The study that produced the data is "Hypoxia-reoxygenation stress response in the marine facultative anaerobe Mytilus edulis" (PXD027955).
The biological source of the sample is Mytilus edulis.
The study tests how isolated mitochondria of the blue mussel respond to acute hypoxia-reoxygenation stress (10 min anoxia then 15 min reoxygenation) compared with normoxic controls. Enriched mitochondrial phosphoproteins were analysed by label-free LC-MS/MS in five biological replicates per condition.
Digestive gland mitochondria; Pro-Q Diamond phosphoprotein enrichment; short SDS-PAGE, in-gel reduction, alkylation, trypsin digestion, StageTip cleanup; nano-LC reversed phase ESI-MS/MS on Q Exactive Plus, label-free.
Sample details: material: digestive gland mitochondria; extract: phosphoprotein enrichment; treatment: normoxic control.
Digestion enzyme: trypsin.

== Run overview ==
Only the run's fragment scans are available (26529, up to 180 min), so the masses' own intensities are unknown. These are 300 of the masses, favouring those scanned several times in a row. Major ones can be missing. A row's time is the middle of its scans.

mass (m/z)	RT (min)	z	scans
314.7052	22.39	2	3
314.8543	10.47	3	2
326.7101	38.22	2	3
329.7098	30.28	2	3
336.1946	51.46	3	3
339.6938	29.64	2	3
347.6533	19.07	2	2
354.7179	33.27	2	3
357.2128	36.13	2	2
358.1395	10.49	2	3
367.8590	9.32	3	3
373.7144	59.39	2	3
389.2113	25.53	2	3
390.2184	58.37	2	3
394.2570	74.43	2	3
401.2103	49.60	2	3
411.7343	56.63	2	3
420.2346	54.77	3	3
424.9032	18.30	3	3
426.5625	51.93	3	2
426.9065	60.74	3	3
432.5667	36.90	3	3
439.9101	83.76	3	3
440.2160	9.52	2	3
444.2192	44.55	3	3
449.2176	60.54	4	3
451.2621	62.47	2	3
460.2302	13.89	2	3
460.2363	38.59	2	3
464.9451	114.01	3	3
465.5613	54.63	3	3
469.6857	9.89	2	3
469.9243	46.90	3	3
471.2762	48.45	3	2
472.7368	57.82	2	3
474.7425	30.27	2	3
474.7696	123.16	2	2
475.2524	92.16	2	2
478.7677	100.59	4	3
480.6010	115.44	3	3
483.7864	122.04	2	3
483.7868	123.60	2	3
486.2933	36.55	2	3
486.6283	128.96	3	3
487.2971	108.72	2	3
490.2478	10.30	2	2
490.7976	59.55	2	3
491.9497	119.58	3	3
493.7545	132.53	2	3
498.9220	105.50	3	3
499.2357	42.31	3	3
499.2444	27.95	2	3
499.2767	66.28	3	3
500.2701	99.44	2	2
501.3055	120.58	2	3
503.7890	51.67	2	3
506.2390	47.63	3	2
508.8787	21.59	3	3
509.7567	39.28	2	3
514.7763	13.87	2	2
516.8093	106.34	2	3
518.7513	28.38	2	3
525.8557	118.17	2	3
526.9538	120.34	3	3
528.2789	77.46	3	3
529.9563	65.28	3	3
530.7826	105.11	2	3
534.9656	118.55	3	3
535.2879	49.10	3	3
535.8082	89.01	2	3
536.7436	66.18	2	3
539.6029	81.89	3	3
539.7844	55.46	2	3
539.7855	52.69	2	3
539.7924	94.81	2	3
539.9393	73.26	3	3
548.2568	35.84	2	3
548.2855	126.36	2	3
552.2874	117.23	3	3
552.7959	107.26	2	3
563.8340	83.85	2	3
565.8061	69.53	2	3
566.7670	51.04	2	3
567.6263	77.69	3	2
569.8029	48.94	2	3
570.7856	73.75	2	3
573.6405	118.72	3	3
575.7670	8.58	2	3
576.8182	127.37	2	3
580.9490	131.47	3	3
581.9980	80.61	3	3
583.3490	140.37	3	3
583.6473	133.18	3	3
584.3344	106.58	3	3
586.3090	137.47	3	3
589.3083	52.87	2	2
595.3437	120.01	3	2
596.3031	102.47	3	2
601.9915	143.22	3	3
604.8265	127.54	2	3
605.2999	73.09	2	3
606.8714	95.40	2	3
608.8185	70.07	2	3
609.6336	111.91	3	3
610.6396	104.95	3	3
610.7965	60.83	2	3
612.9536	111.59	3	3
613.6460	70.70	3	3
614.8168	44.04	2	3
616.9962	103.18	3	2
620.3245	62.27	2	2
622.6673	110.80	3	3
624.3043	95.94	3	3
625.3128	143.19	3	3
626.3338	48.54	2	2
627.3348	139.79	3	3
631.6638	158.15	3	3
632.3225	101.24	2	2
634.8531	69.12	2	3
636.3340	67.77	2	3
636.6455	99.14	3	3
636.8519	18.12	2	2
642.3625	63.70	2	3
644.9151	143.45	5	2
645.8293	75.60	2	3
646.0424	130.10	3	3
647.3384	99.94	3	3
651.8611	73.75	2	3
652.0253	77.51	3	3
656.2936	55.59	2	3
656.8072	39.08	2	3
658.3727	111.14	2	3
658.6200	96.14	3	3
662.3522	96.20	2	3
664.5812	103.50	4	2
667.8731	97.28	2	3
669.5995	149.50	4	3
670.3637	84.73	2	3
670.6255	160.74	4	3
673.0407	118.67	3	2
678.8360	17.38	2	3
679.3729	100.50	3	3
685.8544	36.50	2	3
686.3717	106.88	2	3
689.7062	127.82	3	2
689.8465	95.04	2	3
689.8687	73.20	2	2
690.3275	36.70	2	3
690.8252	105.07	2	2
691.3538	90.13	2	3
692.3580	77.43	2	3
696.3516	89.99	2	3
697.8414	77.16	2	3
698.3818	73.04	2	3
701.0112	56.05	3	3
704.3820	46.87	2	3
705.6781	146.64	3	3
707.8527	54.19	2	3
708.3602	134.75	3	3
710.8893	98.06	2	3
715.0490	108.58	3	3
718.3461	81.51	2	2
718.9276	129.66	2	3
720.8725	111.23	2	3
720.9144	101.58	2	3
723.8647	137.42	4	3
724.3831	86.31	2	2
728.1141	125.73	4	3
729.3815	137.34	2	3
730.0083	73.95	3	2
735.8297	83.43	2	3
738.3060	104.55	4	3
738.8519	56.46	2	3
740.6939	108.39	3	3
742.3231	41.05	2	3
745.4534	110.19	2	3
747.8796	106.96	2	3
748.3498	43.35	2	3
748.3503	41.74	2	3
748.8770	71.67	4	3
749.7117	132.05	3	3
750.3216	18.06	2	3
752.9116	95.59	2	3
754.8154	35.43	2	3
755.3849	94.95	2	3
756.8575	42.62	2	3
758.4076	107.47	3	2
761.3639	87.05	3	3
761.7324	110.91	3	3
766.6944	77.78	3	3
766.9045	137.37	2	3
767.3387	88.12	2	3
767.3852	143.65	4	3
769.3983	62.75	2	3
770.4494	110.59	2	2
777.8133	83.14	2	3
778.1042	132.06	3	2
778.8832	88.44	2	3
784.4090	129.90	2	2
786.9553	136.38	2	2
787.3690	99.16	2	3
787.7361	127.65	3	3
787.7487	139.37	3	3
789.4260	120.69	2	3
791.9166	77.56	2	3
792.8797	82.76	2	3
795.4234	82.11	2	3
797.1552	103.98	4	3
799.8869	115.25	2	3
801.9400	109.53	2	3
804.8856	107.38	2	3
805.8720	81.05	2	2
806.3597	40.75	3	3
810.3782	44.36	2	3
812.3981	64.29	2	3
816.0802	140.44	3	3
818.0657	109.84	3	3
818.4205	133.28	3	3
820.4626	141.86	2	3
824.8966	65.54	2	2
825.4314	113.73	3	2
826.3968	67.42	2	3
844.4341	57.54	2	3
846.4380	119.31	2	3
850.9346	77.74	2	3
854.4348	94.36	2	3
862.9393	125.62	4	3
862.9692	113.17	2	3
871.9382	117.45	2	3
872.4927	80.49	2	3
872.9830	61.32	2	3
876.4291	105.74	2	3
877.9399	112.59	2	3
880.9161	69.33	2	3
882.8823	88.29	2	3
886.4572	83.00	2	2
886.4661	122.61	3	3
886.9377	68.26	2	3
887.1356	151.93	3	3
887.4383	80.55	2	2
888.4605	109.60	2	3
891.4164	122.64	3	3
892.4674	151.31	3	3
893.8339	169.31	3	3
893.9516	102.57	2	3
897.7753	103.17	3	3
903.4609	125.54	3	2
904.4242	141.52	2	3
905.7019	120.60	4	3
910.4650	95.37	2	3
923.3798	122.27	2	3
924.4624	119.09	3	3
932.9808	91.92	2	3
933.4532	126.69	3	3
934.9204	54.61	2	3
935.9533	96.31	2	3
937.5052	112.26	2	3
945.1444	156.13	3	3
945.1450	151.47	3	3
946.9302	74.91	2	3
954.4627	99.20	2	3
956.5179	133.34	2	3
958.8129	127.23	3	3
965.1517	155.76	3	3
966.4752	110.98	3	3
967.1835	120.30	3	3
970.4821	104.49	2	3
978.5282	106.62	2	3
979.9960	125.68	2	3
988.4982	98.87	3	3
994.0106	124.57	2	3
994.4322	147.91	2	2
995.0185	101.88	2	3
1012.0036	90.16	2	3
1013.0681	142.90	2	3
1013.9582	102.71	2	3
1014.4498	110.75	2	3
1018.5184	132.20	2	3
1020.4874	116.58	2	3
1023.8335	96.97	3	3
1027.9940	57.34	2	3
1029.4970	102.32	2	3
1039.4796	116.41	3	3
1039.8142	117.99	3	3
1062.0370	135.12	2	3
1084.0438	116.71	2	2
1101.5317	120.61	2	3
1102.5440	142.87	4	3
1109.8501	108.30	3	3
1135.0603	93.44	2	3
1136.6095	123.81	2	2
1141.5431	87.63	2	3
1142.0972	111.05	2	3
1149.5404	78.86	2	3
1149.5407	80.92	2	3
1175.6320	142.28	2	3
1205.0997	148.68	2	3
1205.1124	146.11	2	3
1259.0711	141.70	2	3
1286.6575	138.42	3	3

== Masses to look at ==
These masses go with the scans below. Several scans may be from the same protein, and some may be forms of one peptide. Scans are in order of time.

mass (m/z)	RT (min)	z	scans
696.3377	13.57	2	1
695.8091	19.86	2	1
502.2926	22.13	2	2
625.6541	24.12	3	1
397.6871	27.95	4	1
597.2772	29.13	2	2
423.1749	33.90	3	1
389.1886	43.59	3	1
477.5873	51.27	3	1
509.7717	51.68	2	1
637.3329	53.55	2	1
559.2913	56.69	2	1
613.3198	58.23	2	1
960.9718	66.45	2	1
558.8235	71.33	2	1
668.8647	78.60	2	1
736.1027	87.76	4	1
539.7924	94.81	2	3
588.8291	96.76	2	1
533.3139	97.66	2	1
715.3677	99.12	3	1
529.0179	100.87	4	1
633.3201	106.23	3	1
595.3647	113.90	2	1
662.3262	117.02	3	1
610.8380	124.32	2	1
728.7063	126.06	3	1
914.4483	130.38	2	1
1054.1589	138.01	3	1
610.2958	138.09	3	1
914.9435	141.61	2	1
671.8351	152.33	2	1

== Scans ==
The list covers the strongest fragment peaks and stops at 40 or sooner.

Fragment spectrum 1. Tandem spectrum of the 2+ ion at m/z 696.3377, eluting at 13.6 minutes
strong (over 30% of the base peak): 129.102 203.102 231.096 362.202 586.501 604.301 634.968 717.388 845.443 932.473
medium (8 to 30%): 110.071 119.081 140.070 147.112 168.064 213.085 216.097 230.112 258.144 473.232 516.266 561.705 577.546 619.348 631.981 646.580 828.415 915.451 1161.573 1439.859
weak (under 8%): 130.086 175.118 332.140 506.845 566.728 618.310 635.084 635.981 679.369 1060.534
Putative IDs:
1) TETQSQLNQSQK (very likely, 90%)
Identified fragments: {"y1-H2O": 129.10, "y1-NH3": 130.09, "y1": 147.11, "a2": 203.10, "b2-H2O": 213.09, "internal QS": 216.10, "internal TQ": 230.11, "b2": 231.10, "y2-NH3": 258.14, "b3": 332.14, "y3": 362.20, "y4-NH3": 473.23, "y5": 604.30, "y6": 717.39, "y7-NH3": 828.42, "y7": 845.44, "y8-NH3": 915.45, "y8": 932.47, "y9": 1060.53, "y10": 1161.57}

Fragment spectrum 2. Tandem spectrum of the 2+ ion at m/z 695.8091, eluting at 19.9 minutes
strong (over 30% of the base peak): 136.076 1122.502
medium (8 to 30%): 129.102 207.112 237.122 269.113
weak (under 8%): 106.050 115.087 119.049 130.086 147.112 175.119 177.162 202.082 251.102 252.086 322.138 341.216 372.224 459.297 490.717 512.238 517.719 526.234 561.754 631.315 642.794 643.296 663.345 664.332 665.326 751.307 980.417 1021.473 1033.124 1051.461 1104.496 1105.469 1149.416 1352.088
Putative IDs:
1) KKDYESNDAAYS (near certain, 99%)
Identified fragments: {"y1": 106.05, "Imm-Y": 136.08, "internal SN": 202.08, "y2-H2O": 251.10, "y2": 269.11, "y3-H2O": 322.14, "b3": 372.22, "b8²⁺": 490.72, "b9-NH3²⁺": 517.72, "b9²⁺": 526.23, "b10²⁺": 561.75, "b11²⁺": 643.30, "b5": 664.33, "b8": 980.42, "b9": 1051.46, "b10-H2O": 1104.50, "b10-NH3": 1105.47, "b10": 1122.50}

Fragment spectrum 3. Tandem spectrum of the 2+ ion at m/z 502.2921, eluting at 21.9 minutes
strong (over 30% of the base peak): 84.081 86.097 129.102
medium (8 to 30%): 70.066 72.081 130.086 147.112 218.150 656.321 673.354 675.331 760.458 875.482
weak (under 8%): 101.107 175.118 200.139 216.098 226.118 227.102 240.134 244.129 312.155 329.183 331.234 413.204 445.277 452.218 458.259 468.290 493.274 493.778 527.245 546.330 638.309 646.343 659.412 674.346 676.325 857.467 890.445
Putative IDs:
1) KDTLTNIAK (near certain, 99%)
Identified fragments: {"Imm-K-NH3": 84.08, "Imm-L/I": 86.10, "a1": 101.11, "y1-H2O": 129.10, "y1-NH3": 130.09, "y1": 147.11, "y2-H2O": 200.14, "internal TN": 216.10, "y2": 218.15, "b2-H2O": 226.12, "b2-NH3": 227.10, "b2": 244.13, "internal LTN": 329.18, "y3": 331.23, "y4": 445.28, "b4": 458.26, "parent-NH3²⁺": 493.78, "y5": 546.33, "b6-NH3": 656.32, "y6": 659.41, "b6": 673.35, "y7": 760.46, "b8": 857.47, "y8": 875.48}

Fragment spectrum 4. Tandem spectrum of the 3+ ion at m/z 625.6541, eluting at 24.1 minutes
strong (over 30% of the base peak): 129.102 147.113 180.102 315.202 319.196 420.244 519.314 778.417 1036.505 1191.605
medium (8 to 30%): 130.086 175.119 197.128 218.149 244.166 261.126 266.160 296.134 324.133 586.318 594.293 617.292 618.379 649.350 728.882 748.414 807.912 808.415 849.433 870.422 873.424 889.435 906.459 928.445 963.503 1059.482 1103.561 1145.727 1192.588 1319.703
Putative IDs:
1) IM(ox)SAHKGEVQC(cam)VVTTAK (near certain, 99%)
Identified fragments: {"y1-H2O": 129.10, "y1-NH3": 130.09, "y1": 147.11, "b2-CH4SO": 197.13, "y2": 218.15, "b2": 261.13, "internal HK": 266.16, "internal SAH": 296.13, "y3": 319.20, "y4": 420.24, "y5": 519.31, "y6": 618.38, "y13²⁺": 728.88, "y7": 778.42, "y15²⁺": 807.91, "y15²⁺ 13C": 808.42, "b8": 870.42, "y8-NH3": 889.44, "y8": 906.46, "y11": 1191.61, "y12": 1319.70}

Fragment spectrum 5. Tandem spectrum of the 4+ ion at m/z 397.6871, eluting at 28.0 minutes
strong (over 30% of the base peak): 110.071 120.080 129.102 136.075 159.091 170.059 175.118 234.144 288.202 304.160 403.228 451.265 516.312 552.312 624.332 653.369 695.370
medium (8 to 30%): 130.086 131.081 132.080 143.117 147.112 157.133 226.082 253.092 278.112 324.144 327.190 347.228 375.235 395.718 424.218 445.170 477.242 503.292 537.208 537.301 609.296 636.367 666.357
Putative IDs:
1) WHTEEDHHIVER (near certain, 99%)
Identified fragments: {"Imm-H": 110.07, "Imm-W": 159.09, "y1": 175.12, "y2": 304.16, "b2": 324.14, "y5²⁺": 327.19, "y6²⁺": 395.72, "y3": 403.23, "y4": 516.31, "y5": 653.37}

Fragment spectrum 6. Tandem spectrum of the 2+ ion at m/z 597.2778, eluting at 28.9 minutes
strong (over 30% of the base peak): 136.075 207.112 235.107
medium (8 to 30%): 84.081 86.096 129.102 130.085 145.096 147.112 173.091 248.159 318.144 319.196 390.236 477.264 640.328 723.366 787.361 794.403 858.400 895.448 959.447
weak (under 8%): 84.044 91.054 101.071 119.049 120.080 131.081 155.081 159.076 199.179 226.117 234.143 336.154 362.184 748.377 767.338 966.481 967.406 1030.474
Putative IDs:
1) YATAM(ox)YSAATK (near certain, 99%)
Identified fragments: {"Imm-K-NH3": 84.08, "y1-H2O": 129.10, "y1-NH3": 130.09, "internal SA-CO": 131.08, "Imm-Y": 136.08, "internal AT-CO": 145.10, "y1": 147.11, "internal AT-H2O": 155.08, "internal SA": 159.08, "internal AT": 173.09, "a2": 207.11, "b2": 235.11, "y2": 248.16, "b3-H2O": 318.14, "y3": 319.20, "b3": 336.15, "y4": 390.24, "y5": 477.26, "y6": 640.33, "y7-CH4SO": 723.37, "y7": 787.36, "y8-CH4SO": 794.40, "y8": 858.40, "y9-CH4SO": 895.45, "y9": 959.45, "y10-CH4SO": 966.48, "y10": 1030.47}

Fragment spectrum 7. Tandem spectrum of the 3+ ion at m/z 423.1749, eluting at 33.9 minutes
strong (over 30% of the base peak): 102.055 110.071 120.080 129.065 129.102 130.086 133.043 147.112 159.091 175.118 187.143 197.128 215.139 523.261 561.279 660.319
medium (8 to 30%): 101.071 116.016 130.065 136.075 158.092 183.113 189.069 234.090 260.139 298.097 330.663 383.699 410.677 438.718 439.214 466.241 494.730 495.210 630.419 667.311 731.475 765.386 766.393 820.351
Putative IDs:
1) C(cam)TWC(cam)HGSGFR (near certain, 99%)
Identified fragments: {"Imm-H": 110.07, "Imm-F": 120.08, "a1": 133.04, "y1-NH3": 158.09, "Imm-W": 159.09, "y1": 175.12, "a2": 234.09, "internal C(cam)H": 298.10, "y6²⁺": 330.66, "y7²⁺": 410.68, "y4": 466.24, "y5": 523.26, "y6": 660.32, "y7": 820.35}

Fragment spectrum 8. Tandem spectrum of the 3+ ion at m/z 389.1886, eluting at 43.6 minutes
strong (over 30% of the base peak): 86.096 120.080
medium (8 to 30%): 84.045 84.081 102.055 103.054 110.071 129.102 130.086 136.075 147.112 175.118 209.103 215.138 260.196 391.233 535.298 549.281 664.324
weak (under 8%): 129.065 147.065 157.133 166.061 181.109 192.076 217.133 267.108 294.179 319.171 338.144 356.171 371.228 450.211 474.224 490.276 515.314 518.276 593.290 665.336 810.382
Putative IDs:
1) FAHEYEELK (near certain, 99%)
Identified fragments: {"Imm-E-H2O": 84.05, "Imm-K-NH3": 84.08, "Imm-L/I": 86.10, "Imm-E": 102.06, "Imm-H": 110.07, "Imm-F": 120.08, "y1-H2O": 129.10, "y1-NH3": 130.09, "Imm-Y": 136.08, "y1": 147.11, "internal AH-CO": 181.11, "internal AH": 209.10, "y2": 260.20, "internal HE": 267.11, "internal AHE": 338.14, "b3": 356.17, "y3-H2O": 371.23, "y7²⁺": 474.22, "y4": 518.28, "y6": 810.38}

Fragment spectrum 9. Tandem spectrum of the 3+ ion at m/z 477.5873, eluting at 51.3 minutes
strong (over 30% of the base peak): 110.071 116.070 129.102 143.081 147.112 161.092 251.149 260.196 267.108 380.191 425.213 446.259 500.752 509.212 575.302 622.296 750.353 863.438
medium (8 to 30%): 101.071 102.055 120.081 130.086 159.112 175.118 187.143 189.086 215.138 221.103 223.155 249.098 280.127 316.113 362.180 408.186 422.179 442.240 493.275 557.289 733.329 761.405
Putative IDs:
1) QK(cam)QLDSVEGELK (likely, 70%)
Identified fragments: {"a1": 101.07, "Imm-E": 102.06, "y1-H2O": 129.10, "y1-NH3": 130.09, "y1": 147.11, "y2": 260.20, "internal EGE": 316.11, "b3-NH3": 425.21, "b3": 442.24, "y4": 446.26, "y5-H2O": 557.29, "y5": 575.30, "y7": 761.41}

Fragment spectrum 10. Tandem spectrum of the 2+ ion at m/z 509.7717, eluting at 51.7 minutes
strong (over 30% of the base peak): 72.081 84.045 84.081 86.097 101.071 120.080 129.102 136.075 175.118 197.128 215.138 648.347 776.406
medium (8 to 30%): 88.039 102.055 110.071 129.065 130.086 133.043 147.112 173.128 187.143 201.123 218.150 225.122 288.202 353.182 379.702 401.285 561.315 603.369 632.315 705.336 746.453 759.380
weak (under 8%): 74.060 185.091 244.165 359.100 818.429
Putative IDs:
1) EIQSC(cam)IIR (near certain, 98%)
Identified fragments: {"Imm-E-H2O": 84.05, "Imm-L/I": 86.10, "Imm-Q": 101.07, "a1": 102.06, "Imm-C(cam)": 133.04, "y1": 175.12, "a2": 215.14, "b2-H2O": 225.12, "y2": 288.20, "b3-H2O": 353.18, "y6-H2O²⁺": 379.70, "y3": 401.29, "y4": 561.32, "y5": 648.35, "y6-NH3": 759.38, "y6": 776.41}

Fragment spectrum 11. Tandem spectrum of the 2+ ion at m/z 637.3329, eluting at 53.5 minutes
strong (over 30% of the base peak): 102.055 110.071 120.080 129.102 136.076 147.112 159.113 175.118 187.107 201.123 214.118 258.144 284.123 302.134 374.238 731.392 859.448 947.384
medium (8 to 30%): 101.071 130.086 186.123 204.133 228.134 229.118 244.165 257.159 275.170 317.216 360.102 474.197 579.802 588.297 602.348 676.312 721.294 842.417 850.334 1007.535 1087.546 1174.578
Putative IDs:
1) VSDLQEEVVQK (near certain, 99%)
Identified fragments: {"Imm-Q": 101.07, "Imm-E": 102.06, "y1-H2O": 129.10, "y1-NH3": 130.09, "y1": 147.11, "a2": 159.11, "b2": 187.11, "y2-H2O": 257.16, "y2-NH3": 258.14, "y2": 275.17, "b3-H2O": 284.12, "b3": 302.13, "y3": 374.24, "y5": 602.35, "y6": 731.39, "y7-NH3": 842.42, "y7": 859.45}

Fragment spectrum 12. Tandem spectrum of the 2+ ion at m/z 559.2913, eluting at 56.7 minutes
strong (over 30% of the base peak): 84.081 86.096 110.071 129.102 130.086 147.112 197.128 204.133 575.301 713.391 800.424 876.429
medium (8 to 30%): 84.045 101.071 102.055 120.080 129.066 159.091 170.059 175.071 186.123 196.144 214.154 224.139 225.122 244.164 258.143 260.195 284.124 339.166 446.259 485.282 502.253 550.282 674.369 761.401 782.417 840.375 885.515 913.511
Putative IDs:
1) QLDSVEGELK (near certain, 99%)
Identified fragments: {"Imm-E-H2O": 84.05, "Imm-K-NH3": 84.08, "Imm-L/I": 86.10, "a1": 101.07, "Imm-E": 102.06, "y1-H2O": 129.10, "y1-NH3": 130.09, "y1": 147.11, "a2": 214.15, "b2-H2O": 224.14, "b2-NH3": 225.12, "y2": 260.20, "b3-H2O": 339.17, "y4": 446.26, "parent-H2O²⁺": 550.28, "y5": 575.30, "y6": 674.37, "y7": 761.40, "b8-H2O": 840.38, "y8": 876.43}

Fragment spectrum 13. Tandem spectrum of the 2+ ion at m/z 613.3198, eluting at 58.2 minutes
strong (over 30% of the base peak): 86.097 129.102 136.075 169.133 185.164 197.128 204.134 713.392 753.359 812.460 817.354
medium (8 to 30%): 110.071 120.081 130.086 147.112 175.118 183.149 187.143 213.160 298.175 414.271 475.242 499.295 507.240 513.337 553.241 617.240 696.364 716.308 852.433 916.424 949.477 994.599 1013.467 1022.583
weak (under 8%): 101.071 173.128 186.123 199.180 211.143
Putative IDs:
1) IVPVTVC(cam)M(ox)YK (near certain, 99%)
Identified fragments: {"Imm-L/I": 86.10, "y1-H2O": 129.10, "y1-NH3": 130.09, "Imm-Y": 136.08, "y1": 147.11, "a2": 185.16, "b2": 213.16, "internal PVT": 298.18, "y8-CH4SO²⁺": 475.24, "y8²⁺": 507.24, "y4-CH4SO": 553.24, "y4": 617.24, "y5": 716.31, "y6-CH4SO": 753.36, "y6": 817.35, "y7": 916.42, "y8-CH4SO": 949.48, "y8": 1013.47}
Probable co-eluting peptide: RTGAIVDVPIGK [z=2] - y2 204.13, y4 414.27, b5 499.30, y5 513.34, b7 713.39, b8 812.46

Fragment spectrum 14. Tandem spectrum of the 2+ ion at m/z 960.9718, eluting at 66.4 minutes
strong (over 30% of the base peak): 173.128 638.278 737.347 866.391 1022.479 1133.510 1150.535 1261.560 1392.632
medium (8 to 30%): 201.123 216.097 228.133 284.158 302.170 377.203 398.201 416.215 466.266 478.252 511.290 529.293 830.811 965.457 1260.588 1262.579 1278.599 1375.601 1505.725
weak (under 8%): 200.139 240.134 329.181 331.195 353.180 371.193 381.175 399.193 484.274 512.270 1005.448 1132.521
Putative IDs:
1) SLTNLNQQGVEVC(cam)TTEK (near certain, 99%)
Identified fragments: {"a2": 173.13, "internal NL-CO": 200.14, "b2": 201.12, "internal TN": 216.10, "internal NL": 228.13, "b3-H2O": 284.16, "b3": 302.17, "internal LTN": 329.18, "y3": 377.20, "b4-H2O": 398.20, "b4": 416.22, "y4": 478.25, "b5-H2O": 511.29, "b5-NH3": 512.27, "b5": 529.29, "y5": 638.28, "y6": 737.35, "y7": 866.39, "y8": 965.46, "y9-NH3": 1005.45, "y9": 1022.48, "y10-H2O": 1132.52, "y10-NH3": 1133.51, "y10": 1150.54, "y11-H2O": 1260.59, "y11-NH3": 1261.56, "y11": 1278.60, "y12-NH3": 1375.60, "y12": 1392.63, "y13": 1505.73}

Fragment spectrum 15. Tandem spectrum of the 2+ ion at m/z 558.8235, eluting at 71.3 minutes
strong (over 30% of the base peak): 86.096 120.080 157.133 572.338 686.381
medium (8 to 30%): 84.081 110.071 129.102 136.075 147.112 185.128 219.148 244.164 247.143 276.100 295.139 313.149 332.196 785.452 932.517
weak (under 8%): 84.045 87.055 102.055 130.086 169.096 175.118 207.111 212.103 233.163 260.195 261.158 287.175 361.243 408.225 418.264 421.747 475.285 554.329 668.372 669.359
Putative IDs:
1) ALFVNPGGTIK (near certain, 99%)
Identified fragments: {"Imm-K-NH3": 84.08, "Imm-L/I": 86.10, "Imm-N": 87.06, "Imm-F": 120.08, "y1-H2O": 129.10, "y1-NH3": 130.09, "y1": 147.11, "a2": 157.13, "b2": 185.13, "internal NP": 212.10, "internal FV-CO": 219.15, "internal LF-CO": 233.16, "internal FV": 247.14, "y2": 260.20, "internal LF": 261.16, "internal PGGT": 313.15, "b3": 332.20, "y3": 361.24, "y4": 418.26, "y5": 475.29, "y6-H2O": 554.33, "y6": 572.34, "y7-H2O": 668.37, "y7-NH3": 669.36, "y7": 686.38, "y8": 785.45, "y9": 932.52}

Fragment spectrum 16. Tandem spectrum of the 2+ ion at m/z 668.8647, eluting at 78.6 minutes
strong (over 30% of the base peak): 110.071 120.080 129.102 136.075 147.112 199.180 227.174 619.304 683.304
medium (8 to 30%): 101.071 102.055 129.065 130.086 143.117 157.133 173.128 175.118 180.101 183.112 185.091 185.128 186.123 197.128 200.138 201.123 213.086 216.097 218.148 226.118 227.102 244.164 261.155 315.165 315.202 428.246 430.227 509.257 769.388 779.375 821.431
Putative IDs:
1) IIISNIPYEM(ox)K (very likely, 85%)
Identified fragments: {"Imm-E": 102.06, "y1-H2O": 129.10, "y1-NH3": 130.09, "Imm-Y": 136.08, "y1": 147.11, "a2": 199.18, "b2": 227.17, "internal ISN": 315.17, "y5-CH4SO": 619.30, "y5": 683.30, "y6-NH3": 779.38}

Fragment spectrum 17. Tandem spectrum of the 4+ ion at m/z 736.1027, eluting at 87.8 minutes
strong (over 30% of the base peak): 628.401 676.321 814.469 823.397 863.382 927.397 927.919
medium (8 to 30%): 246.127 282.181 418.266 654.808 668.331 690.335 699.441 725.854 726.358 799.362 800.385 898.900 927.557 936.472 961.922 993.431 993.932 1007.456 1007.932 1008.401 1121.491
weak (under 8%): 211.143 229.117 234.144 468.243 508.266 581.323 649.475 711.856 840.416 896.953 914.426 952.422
Putative IDs: unknown

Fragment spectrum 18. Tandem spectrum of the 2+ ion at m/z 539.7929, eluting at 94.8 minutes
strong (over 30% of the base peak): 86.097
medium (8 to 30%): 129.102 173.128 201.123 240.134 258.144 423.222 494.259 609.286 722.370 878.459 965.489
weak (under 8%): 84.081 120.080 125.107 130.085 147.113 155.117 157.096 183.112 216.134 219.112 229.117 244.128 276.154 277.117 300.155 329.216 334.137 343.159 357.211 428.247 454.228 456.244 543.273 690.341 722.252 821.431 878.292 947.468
Putative IDs:
1) LSGVLDAFEK (near certain, 99%)
Identified fragments: {"Imm-K-NH3": 84.08, "Imm-L/I": 86.10, "Imm-F": 120.08, "y1-H2O": 129.10, "y1-NH3": 130.09, "y1": 147.11, "internal GV": 157.10, "a2": 173.13, "b2-H2O": 183.11, "b2": 201.12, "internal AF": 219.11, "internal LD": 229.12, "b3-H2O": 240.13, "internal SGV": 244.13, "b3": 258.14, "y2": 276.15, "internal FE": 277.12, "internal LDA": 300.16, "a4": 329.22, "internal DAF": 334.14, "b4": 357.21, "y3": 423.22, "y4": 494.26, "y5": 609.29, "y6": 722.37, "y7": 821.43, "y8": 878.46, "y9": 965.49}

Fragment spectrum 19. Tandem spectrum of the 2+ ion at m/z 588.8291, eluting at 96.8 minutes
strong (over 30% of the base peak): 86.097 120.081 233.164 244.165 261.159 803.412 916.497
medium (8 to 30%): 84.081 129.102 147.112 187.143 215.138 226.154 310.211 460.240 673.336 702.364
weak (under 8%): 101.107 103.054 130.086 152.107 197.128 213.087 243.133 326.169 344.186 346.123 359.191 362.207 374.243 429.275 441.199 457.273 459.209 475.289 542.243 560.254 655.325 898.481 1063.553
Putative IDs:
1) LFLTLETDPK (near certain, 99%)
Identified fragments: {"Imm-K-NH3": 84.08, "Imm-L/I": 86.10, "Imm-K": 101.11, "Imm-F": 120.08, "y1-H2O": 129.10, "y1-NH3": 130.09, "y1": 147.11, "internal LT-CO": 187.14, "internal LT-H2O": 197.13, "internal DP": 213.09, "internal LT": 215.14, "y2-H2O": 226.15, "a2": 233.16, "internal LE": 243.13, "y2": 244.17, "b2": 261.16, "internal ETD": 346.12, "y3": 359.19, "internal FLT": 362.21, "b3": 374.24, "internal LETD": 459.21, "y4": 460.24, "b4": 475.29, "y6": 702.36, "y7": 803.41, "y8-H2O": 898.48, "y8": 916.50}

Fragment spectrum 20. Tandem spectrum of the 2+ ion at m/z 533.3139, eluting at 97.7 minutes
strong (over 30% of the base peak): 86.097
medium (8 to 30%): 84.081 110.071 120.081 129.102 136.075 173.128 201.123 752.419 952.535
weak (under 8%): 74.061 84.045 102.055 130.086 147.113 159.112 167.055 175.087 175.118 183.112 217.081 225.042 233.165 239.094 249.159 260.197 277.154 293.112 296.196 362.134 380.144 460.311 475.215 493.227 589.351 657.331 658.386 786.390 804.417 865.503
Putative IDs:
1) ISIYESLLK (near certain, 99%)
Identified fragments: {"Imm-E-H2O": 84.05, "Imm-K-NH3": 84.08, "Imm-L/I": 86.10, "Imm-E": 102.06, "y1-H2O": 129.10, "y1-NH3": 130.09, "Imm-Y": 136.08, "y1": 147.11, "a2": 173.13, "b2-H2O": 183.11, "b2": 201.12, "internal ES": 217.08, "internal IY-CO": 249.16, "y2": 260.20, "internal IY": 277.15, "internal YE": 293.11, "b3-H2O": 296.20, "internal YES-H2O": 362.13, "internal YES": 380.14, "y4": 460.31, "internal SIYE": 493.23, "y5": 589.35, "y6": 752.42, "y7": 865.50, "y8": 952.54}

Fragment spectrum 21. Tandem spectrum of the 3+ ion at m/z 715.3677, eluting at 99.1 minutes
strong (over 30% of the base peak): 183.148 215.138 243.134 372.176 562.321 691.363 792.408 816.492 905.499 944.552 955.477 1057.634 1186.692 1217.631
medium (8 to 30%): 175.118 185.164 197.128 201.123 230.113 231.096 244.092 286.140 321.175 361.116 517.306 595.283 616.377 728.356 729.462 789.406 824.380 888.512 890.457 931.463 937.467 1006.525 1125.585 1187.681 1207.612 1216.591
Putative IDs:
1) TQDLTHQLNSTITELQSSK (near certain, 99%)
Identified fragments: {"b2": 230.11, "y3": 321.18, "y5": 562.32, "y6": 691.36, "y7": 792.41, "b7": 824.38, "y8": 905.50, "b8": 937.47, "y9": 1006.53, "y11": 1207.61}

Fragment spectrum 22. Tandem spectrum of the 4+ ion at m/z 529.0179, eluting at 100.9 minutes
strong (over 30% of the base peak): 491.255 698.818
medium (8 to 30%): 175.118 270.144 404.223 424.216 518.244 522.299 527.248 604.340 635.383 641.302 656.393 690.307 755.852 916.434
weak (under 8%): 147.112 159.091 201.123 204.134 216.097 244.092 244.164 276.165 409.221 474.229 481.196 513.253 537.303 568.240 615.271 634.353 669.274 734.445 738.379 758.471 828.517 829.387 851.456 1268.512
Putative IDs:
1) KGGEDQLTSHLDDLLSQTR (near certain, 99%)
Identified fragments: {"y1": 175.12, "internal LS": 201.12, "internal SQ": 216.10, "internal DQ": 244.09, "y2": 276.17, "y3": 404.22, "y4-NH3": 474.23, "y4": 491.26, "b10-H2O²⁺": 518.24, "b10²⁺": 527.25, "y5": 604.34, "b6": 615.27, "b12²⁺": 641.30, "b13-NH3²⁺": 690.31, "b13²⁺": 698.82, "b9": 916.43}

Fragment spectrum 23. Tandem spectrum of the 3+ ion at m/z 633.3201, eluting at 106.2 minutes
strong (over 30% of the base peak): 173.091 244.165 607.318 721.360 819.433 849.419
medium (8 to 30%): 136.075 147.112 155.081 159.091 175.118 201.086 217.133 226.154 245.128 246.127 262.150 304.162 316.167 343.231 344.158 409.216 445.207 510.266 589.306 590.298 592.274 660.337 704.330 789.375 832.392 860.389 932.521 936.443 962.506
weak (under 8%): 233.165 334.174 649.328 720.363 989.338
Putative IDs:
1) TDKPFAEFLQNPTFSR (near certain, 99%)
Identified fragments: {"b3²⁺": 173.09, "y1": 175.12, "internal AE": 201.09, "internal PF-CO": 217.13, "internal KP": 226.15, "internal PF": 245.13, "y2": 262.15, "y5²⁺": 304.16, "internal PFA": 316.17, "y3": 409.22, "internal PFAE": 445.21, "y4": 510.27, "internal PFAEF": 592.27, "y5": 607.32, "b6": 660.34, "y6-NH3": 704.33, "y6": 721.36, "b7": 789.38, "y7-NH3": 832.39, "y7": 849.42, "b8": 936.44, "y8": 962.51}

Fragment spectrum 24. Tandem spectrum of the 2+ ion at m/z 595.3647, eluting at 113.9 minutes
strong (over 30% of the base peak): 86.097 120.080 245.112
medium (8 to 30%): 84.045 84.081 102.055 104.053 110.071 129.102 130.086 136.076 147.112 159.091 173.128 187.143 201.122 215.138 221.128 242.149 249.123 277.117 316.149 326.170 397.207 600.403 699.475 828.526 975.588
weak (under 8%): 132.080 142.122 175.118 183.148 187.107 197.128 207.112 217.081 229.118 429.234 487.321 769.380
Putative IDs:
1) LTFEVLQIVK (near certain, 99%)
Identified fragments: {"Imm-E-H2O": 84.05, "Imm-K-NH3": 84.08, "Imm-L/I": 86.10, "Imm-E": 102.06, "Imm-F": 120.08, "y1-H2O": 129.10, "y1-NH3": 130.09, "y1": 147.11, "a2": 187.14, "b2-H2O": 197.13, "internal EV-CO": 201.12, "b2": 215.14, "internal TF-CO": 221.13, "internal EV": 229.12, "internal LQ": 242.15, "internal TF": 249.12, "internal FE": 277.12, "y4": 487.32, "y5": 600.40, "y6": 699.48, "y7": 828.53, "y8": 975.59}

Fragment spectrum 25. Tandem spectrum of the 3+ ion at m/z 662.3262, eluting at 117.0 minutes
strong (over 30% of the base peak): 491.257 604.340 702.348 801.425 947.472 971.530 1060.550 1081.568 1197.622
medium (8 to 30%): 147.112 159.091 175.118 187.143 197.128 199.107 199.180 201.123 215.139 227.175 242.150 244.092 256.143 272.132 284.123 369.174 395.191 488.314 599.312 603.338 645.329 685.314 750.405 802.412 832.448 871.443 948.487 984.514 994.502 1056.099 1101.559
Against scan 22, this peptide measures about 128.09 Da lighter. Shared peaks include scan 22's y1, y4 and y5.
Putative IDs:
1) GGEDQLTSHLDDLLSQTR (very likely, 90%)
Identified fragments: {"y1": 175.12, "b3": 244.09, "y4": 491.26, "y10²⁺": 599.31, "y5": 604.34, "y7": 832.45, "y15²⁺": 871.44, "y8": 947.47, "y9": 1060.55, "y10": 1197.62}

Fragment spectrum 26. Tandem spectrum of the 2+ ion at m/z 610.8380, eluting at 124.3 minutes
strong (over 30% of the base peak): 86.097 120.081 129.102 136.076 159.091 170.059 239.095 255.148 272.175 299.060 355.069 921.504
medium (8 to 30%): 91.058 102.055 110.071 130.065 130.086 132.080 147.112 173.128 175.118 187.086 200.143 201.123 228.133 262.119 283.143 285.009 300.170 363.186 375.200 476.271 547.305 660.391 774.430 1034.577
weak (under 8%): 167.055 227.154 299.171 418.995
Putative IDs:
1) WLFNLALSEK (near certain, 99%)
Identified fragments: {"Imm-L/I": 86.10, "Imm-E": 102.06, "Imm-F": 120.08, "y1-H2O": 129.10, "y1-NH3": 130.09, "y1": 147.11, "Imm-W": 159.09, "internal LS-CO": 173.13, "internal LS": 201.12, "internal NL": 228.13, "internal FN": 262.12, "a2": 272.18, "internal NLA": 299.17, "b2": 300.17, "y3": 363.19, "internal LFN": 375.20, "y4": 476.27, "y5": 547.31, "y6": 660.39, "y7": 774.43, "y8": 921.50, "y9": 1034.58}

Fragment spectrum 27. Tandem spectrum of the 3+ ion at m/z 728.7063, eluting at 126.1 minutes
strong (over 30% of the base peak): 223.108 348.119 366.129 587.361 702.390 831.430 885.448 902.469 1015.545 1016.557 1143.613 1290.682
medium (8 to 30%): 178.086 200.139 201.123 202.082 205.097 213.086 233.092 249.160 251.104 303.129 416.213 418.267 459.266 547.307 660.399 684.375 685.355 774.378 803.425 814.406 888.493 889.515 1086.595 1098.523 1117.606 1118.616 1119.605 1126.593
Putative IDs:
1) YSDLTSNLFGALAEN(deam)GRLNK (very likely, 95%)
Identified fragments: {"internal SN": 202.08, "internal FG": 205.10, "a2": 223.11, "b2-H2O": 233.09, "b2": 251.10, "internal TSN": 303.13, "b3-H2O": 348.12, "b3": 366.13, "y7²⁺": 416.21, "y5": 587.36, "y6-NH3": 685.36, "y6": 702.39, "y7-NH3": 814.41, "y7": 831.43, "y8-NH3": 885.45, "y8": 902.47, "y9": 1015.55, "y9 13C": 1016.56, "y10": 1086.60, "b10": 1098.52, "y11-NH3": 1126.59, "y11": 1143.61, "y12": 1290.68}

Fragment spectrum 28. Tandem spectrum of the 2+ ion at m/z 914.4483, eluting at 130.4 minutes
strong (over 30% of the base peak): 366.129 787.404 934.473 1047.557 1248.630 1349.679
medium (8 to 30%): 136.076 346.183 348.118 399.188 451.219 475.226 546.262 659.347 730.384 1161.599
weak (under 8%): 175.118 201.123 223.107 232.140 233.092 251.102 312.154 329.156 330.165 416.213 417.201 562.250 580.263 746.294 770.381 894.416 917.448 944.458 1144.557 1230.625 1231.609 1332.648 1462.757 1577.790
Compared with scan 27, the neutral mass is about 356.22 Da lighter. Shared peaks include scan 27's b2 and b3. Shifted by that mass: that scan's y6 to 346.18 (y3 here), y7 to 475.23 (y4 here), y8 to 546.26 (y5 here), y10 to 730.38 (y7 here), y11 to 787.40 (y8 here).
Putative IDs:
1) YSDLTSNLFGALAENGR (near certain, 99%)
Identified fragments: {"Imm-Y": 136.08, "y1": 175.12, "a2": 223.11, "y2": 232.14, "b2-H2O": 233.09, "b2": 251.10, "internal DLT-H2O": 312.15, "y3-NH3": 329.16, "internal DLT": 330.17, "y3": 346.18, "b3-H2O": 348.12, "b3": 366.13, "internal LTSN": 416.21, "y4": 475.23, "y5": 546.26, "b5-H2O": 562.25, "b5": 580.26, "y6": 659.35, "y7": 730.38, "y8-NH3": 770.38, "y8": 787.40, "b8": 894.42, "y9-NH3": 917.45, "y9": 934.47, "y10": 1047.56, "y11": 1161.60, "y12-H2O": 1230.63, "y12-NH3": 1231.61, "y12": 1248.63, "y13-NH3": 1332.65, "y13": 1349.68, "y14": 1462.76, "y15": 1577.79}

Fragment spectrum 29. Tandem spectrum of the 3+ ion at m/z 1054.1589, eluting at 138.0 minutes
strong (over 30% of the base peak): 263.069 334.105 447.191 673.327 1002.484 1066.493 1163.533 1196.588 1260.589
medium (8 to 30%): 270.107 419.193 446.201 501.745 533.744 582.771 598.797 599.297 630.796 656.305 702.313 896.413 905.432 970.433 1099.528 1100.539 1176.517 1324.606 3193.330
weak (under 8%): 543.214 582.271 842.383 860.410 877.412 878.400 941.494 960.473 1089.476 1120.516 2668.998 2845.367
Putative IDs:
1) M(ox)DAIPGYQNIGFTESFLPPPPTYQDAM(ox)K (very likely, 90%)
Identified fragments: {"b2": 263.07, "b3-CH4SO": 270.11, "b3": 334.11, "a4": 419.19, "internal PGYQ": 446.20, "b4": 447.19, "y9-CH4SO²⁺": 501.75, "y9²⁺": 533.74, "y10²⁺": 582.27, "y10²⁺ 13C": 582.77, "y11-CH4SO²⁺": 598.80, "y11²⁺": 630.80, "internal PGYQNI": 673.33, "y8-CH4SO": 905.43, "y9-CH4SO": 1002.48, "y10": 1163.53, "y11-CH4SO": 1196.59, "y11": 1260.59}

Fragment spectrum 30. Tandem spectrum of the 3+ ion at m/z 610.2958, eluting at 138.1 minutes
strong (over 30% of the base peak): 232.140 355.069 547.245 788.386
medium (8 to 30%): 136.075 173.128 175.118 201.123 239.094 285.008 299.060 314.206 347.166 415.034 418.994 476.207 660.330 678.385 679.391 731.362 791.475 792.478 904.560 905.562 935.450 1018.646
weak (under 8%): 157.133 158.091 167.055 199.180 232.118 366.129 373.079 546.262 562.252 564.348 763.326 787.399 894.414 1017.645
Against scan 28, this peptide measures about 0.98 Da heavier. Recurring here: that scan's b3, b8, y1 and y2. Moved by the same mass: that scan's y3 to 347.17, y4 to 476.21, y5 to 547.25, y6 to 660.33, y7 to 731.36.
Putative IDs:
1) YSDLTSNLFGALAEN(deam)GR (near certain, 99%)
Identified fragments: {"Imm-Y": 136.08, "y1-NH3": 158.09, "y1": 175.12, "y2": 232.14, "y3": 347.17, "b3": 366.13, "y4": 476.21, "y5": 547.25, "b5-H2O": 562.25, "y6": 660.33, "y7": 731.36, "b7-H2O": 763.33, "y8": 788.39, "b8": 894.41, "y9": 935.45}

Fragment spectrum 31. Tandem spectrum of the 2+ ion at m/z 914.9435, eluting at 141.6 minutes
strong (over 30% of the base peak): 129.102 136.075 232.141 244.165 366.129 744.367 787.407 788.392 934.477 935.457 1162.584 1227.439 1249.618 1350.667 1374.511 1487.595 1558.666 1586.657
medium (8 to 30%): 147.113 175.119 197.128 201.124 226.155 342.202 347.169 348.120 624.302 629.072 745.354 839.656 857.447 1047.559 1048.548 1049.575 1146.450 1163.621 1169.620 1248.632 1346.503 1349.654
Same neutral mass as scan 30, in a different charge state, but 4 min later. Recurring here: scan 30's b3, y1, y2, y3, y8 and y9.
Putative IDs:
1) YSDLTSNLFGALAEN(deam)GR (near certain, 99%)
Identified fragments: {"Imm-Y": 136.08, "y1": 175.12, "y2": 232.14, "y3": 347.17, "b3-H2O": 348.12, "b3": 366.13, "y8": 788.39, "y9": 935.46, "y10": 1048.55, "y11": 1162.58, "y12": 1249.62, "y13": 1350.67}

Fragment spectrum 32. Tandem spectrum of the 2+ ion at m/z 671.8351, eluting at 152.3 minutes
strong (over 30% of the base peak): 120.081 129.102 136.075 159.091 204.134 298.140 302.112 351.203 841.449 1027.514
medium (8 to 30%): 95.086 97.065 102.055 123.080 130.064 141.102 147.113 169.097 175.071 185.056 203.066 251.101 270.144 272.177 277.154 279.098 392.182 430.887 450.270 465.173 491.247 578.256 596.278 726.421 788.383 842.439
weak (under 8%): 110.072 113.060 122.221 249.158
Putative IDs:
1) DSLWDYLVFGK (near certain, 99%)
Identified fragments: {"Imm-F": 120.08, "y1-H2O": 129.10, "Imm-Y": 136.08, "y1": 147.11, "Imm-W": 159.09, "a2": 175.07, "b2-H2O": 185.06, "b2": 203.07, "y2": 204.13, "internal YL-CO": 249.16, "internal DY-CO": 251.10, "internal YL": 277.15, "internal DY": 279.10, "b3-H2O": 298.14, "internal WD": 302.11, "y3": 351.20, "internal DYL": 392.18, "y4": 450.27, "internal WDY": 465.17, "internal DYLV": 491.25, "y6": 726.42, "y7": 841.45, "y8": 1027.51}

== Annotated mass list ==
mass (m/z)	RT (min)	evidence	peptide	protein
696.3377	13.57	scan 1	TETQSQLNQSQK	GOLGA2 (A0A8S3RVI3)
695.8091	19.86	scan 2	KKDYESNDAAYS	Integrin alpha-2 domain-containing protein (A0A8S3T9D7)
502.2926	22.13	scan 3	KDTLTNIAK	Oligomycin sensitivity conferral protein (A0A8S3QNZ0)
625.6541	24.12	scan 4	IM(ox)SAHKGEVQC(cam)VVTTAK	Oligomycin sensitivity conferral protein (A0A8S3QNZ0)
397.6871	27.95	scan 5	WHTEEDHHIVER	Protein SSUH2 homolog (A0A8S3Q1J0)
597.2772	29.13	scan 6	YATAM(ox)YSAATK	Oligomycin sensitivity conferral protein (A0A8S3QNZ0)
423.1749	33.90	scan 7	C(cam)TWC(cam)HGSGFR	Protein SSUH2 homolog (A0A8S3Q1J0)
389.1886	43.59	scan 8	FAHEYEELK	Protein-tyrosine-phosphatase (A0A8S3TI27)
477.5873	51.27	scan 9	QK(cam)QLDSVEGELK (uncertain)	Oligomycin sensitivity conferral protein (A0A8S3QNZ0), if the peptide is right
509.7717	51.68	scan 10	EIQSC(cam)IIR	Long-chain-fatty-acid--CoA ligase (A0A8S3U202)
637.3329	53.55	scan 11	VSDLQEEVVQK	GOLGA2 (A0A8S3RVI3)
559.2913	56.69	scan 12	QLDSVEGELK	Oligomycin sensitivity conferral protein (A0A8S3QNZ0)
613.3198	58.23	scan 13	IVPVTVC(cam)M(ox)YK	Protein SSUH2 homolog (A0A8S3Q1J0)
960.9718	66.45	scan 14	SLTNLNQQGVEVC(cam)TTEK	Integrin alpha-2 domain-containing protein (A0A8S3T9D7)
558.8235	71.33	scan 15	ALFVNPGGTIK	Integrin alpha-2 domain-containing protein (A0A8S3T9D7)
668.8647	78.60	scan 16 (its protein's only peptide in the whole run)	IIISNIPYEM(ox)K	Myelin expression factor 2,Heterogeneous nuclear ribonucleoprotein M (A0A8S3U6X5) (rests on one peptide)
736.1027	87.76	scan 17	unassigned	-
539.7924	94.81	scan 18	LSGVLDAFEK	Oligomycin sensitivity conferral protein (A0A8S3QNZ0)
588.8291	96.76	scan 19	LFLTLETDPK	Oligomycin sensitivity conferral protein (A0A8S3QNZ0)
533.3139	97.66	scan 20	ISIYESLLK	Signal recognition particle subunit SRP68 (A0A8S3PSR4)
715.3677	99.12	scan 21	TQDLTHQLNSTITELQSSK	RABGAP1 (A0A8S3SJC5)
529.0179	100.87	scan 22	KGGEDQLTSHLDDLLSQTR	Signal recognition particle subunit SRP68 (A0A8S3PSR4)
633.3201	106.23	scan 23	TDKPFAEFLQNPTFSR	Oligomycin sensitivity conferral protein (A0A8S3QNZ0)
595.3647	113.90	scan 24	LTFEVLQIVK	Signal recognition particle subunit SRP68 (A0A8S3PSR4)
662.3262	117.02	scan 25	GGEDQLTSHLDDLLSQTR	Signal recognition particle subunit SRP68 (A0A8S3PSR4)
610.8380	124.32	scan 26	WLFNLALSEK	Long-chain-fatty-acid--CoA ligase (A0A8S3U202)
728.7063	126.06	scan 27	YSDLTSNLFGALAEN(deam)GRLNK	Oligomycin sensitivity conferral protein (A0A8S3QNZ0)
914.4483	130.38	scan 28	YSDLTSNLFGALAENGR	Oligomycin sensitivity conferral protein (A0A8S3QNZ0)
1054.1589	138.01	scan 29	M(ox)DAIPGYQNIGFTESFLPPPPTYQDAM(ox)K	Protein SSUH2 homolog (A0A8S3Q1J0)
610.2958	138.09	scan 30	YSDLTSNLFGALAEN(deam)GR	Oligomycin sensitivity conferral protein (A0A8S3QNZ0)
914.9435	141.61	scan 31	YSDLTSNLFGALAEN(deam)GR	Oligomycin sensitivity conferral protein (A0A8S3QNZ0)
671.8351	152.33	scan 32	DSLWDYLVFGK	Long-chain-fatty-acid--CoA ligase (A0A8S3U202)

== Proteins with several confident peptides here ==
- Scans 1 and 11: 2 peptides of GOLGA2 (MEDL_26726, A0A8S3RVI3). These scans cover residues 193-204 and 688-698 of its 979 residues.
- Scans 2, 14 and 15: 3 peptides of Integrin alpha-2 domain-containing protein (MEDL_40391, A0A8S3T9D7). These scans cover residues 544-554, 556-572 and 1093-1104 of its 1104 residues.
- Scans 3, 4, 6, 12, 18, 19, 23, 27, 28, 30 and 31: 9 peptides of Oligomycin sensitivity conferral protein (MEDL_12134, A0A8S3QNZ0). These scans cover residues 36-46, 49-58, 66-81, 85-93, 97-143 and 167-176 of its 209 residues. Scan 9 may belong here too.
- Scans 5, 7, 13 and 29: 4 peptides of Protein SSUH2 homolog (MEDL_4094, A0A8S3Q1J0). These scans cover residues 170-197, 378-387, 419-430 and 492-501 of its 534 residues.
- Scans 10, 26 and 32: 3 peptides of Long-chain-fatty-acid--CoA ligase (MEDL_50360, A0A8S3U202). These scans cover residues 372-381, 384-391 and 393-403 of its 682 residues.
- Scans 20, 22, 24 and 25: 4 peptides of Signal recognition particle subunit SRP68 (MEDL_1877, A0A8S3PSR4). These scans cover residues 35-44, 243-261 and 309-317 of its 602 residues.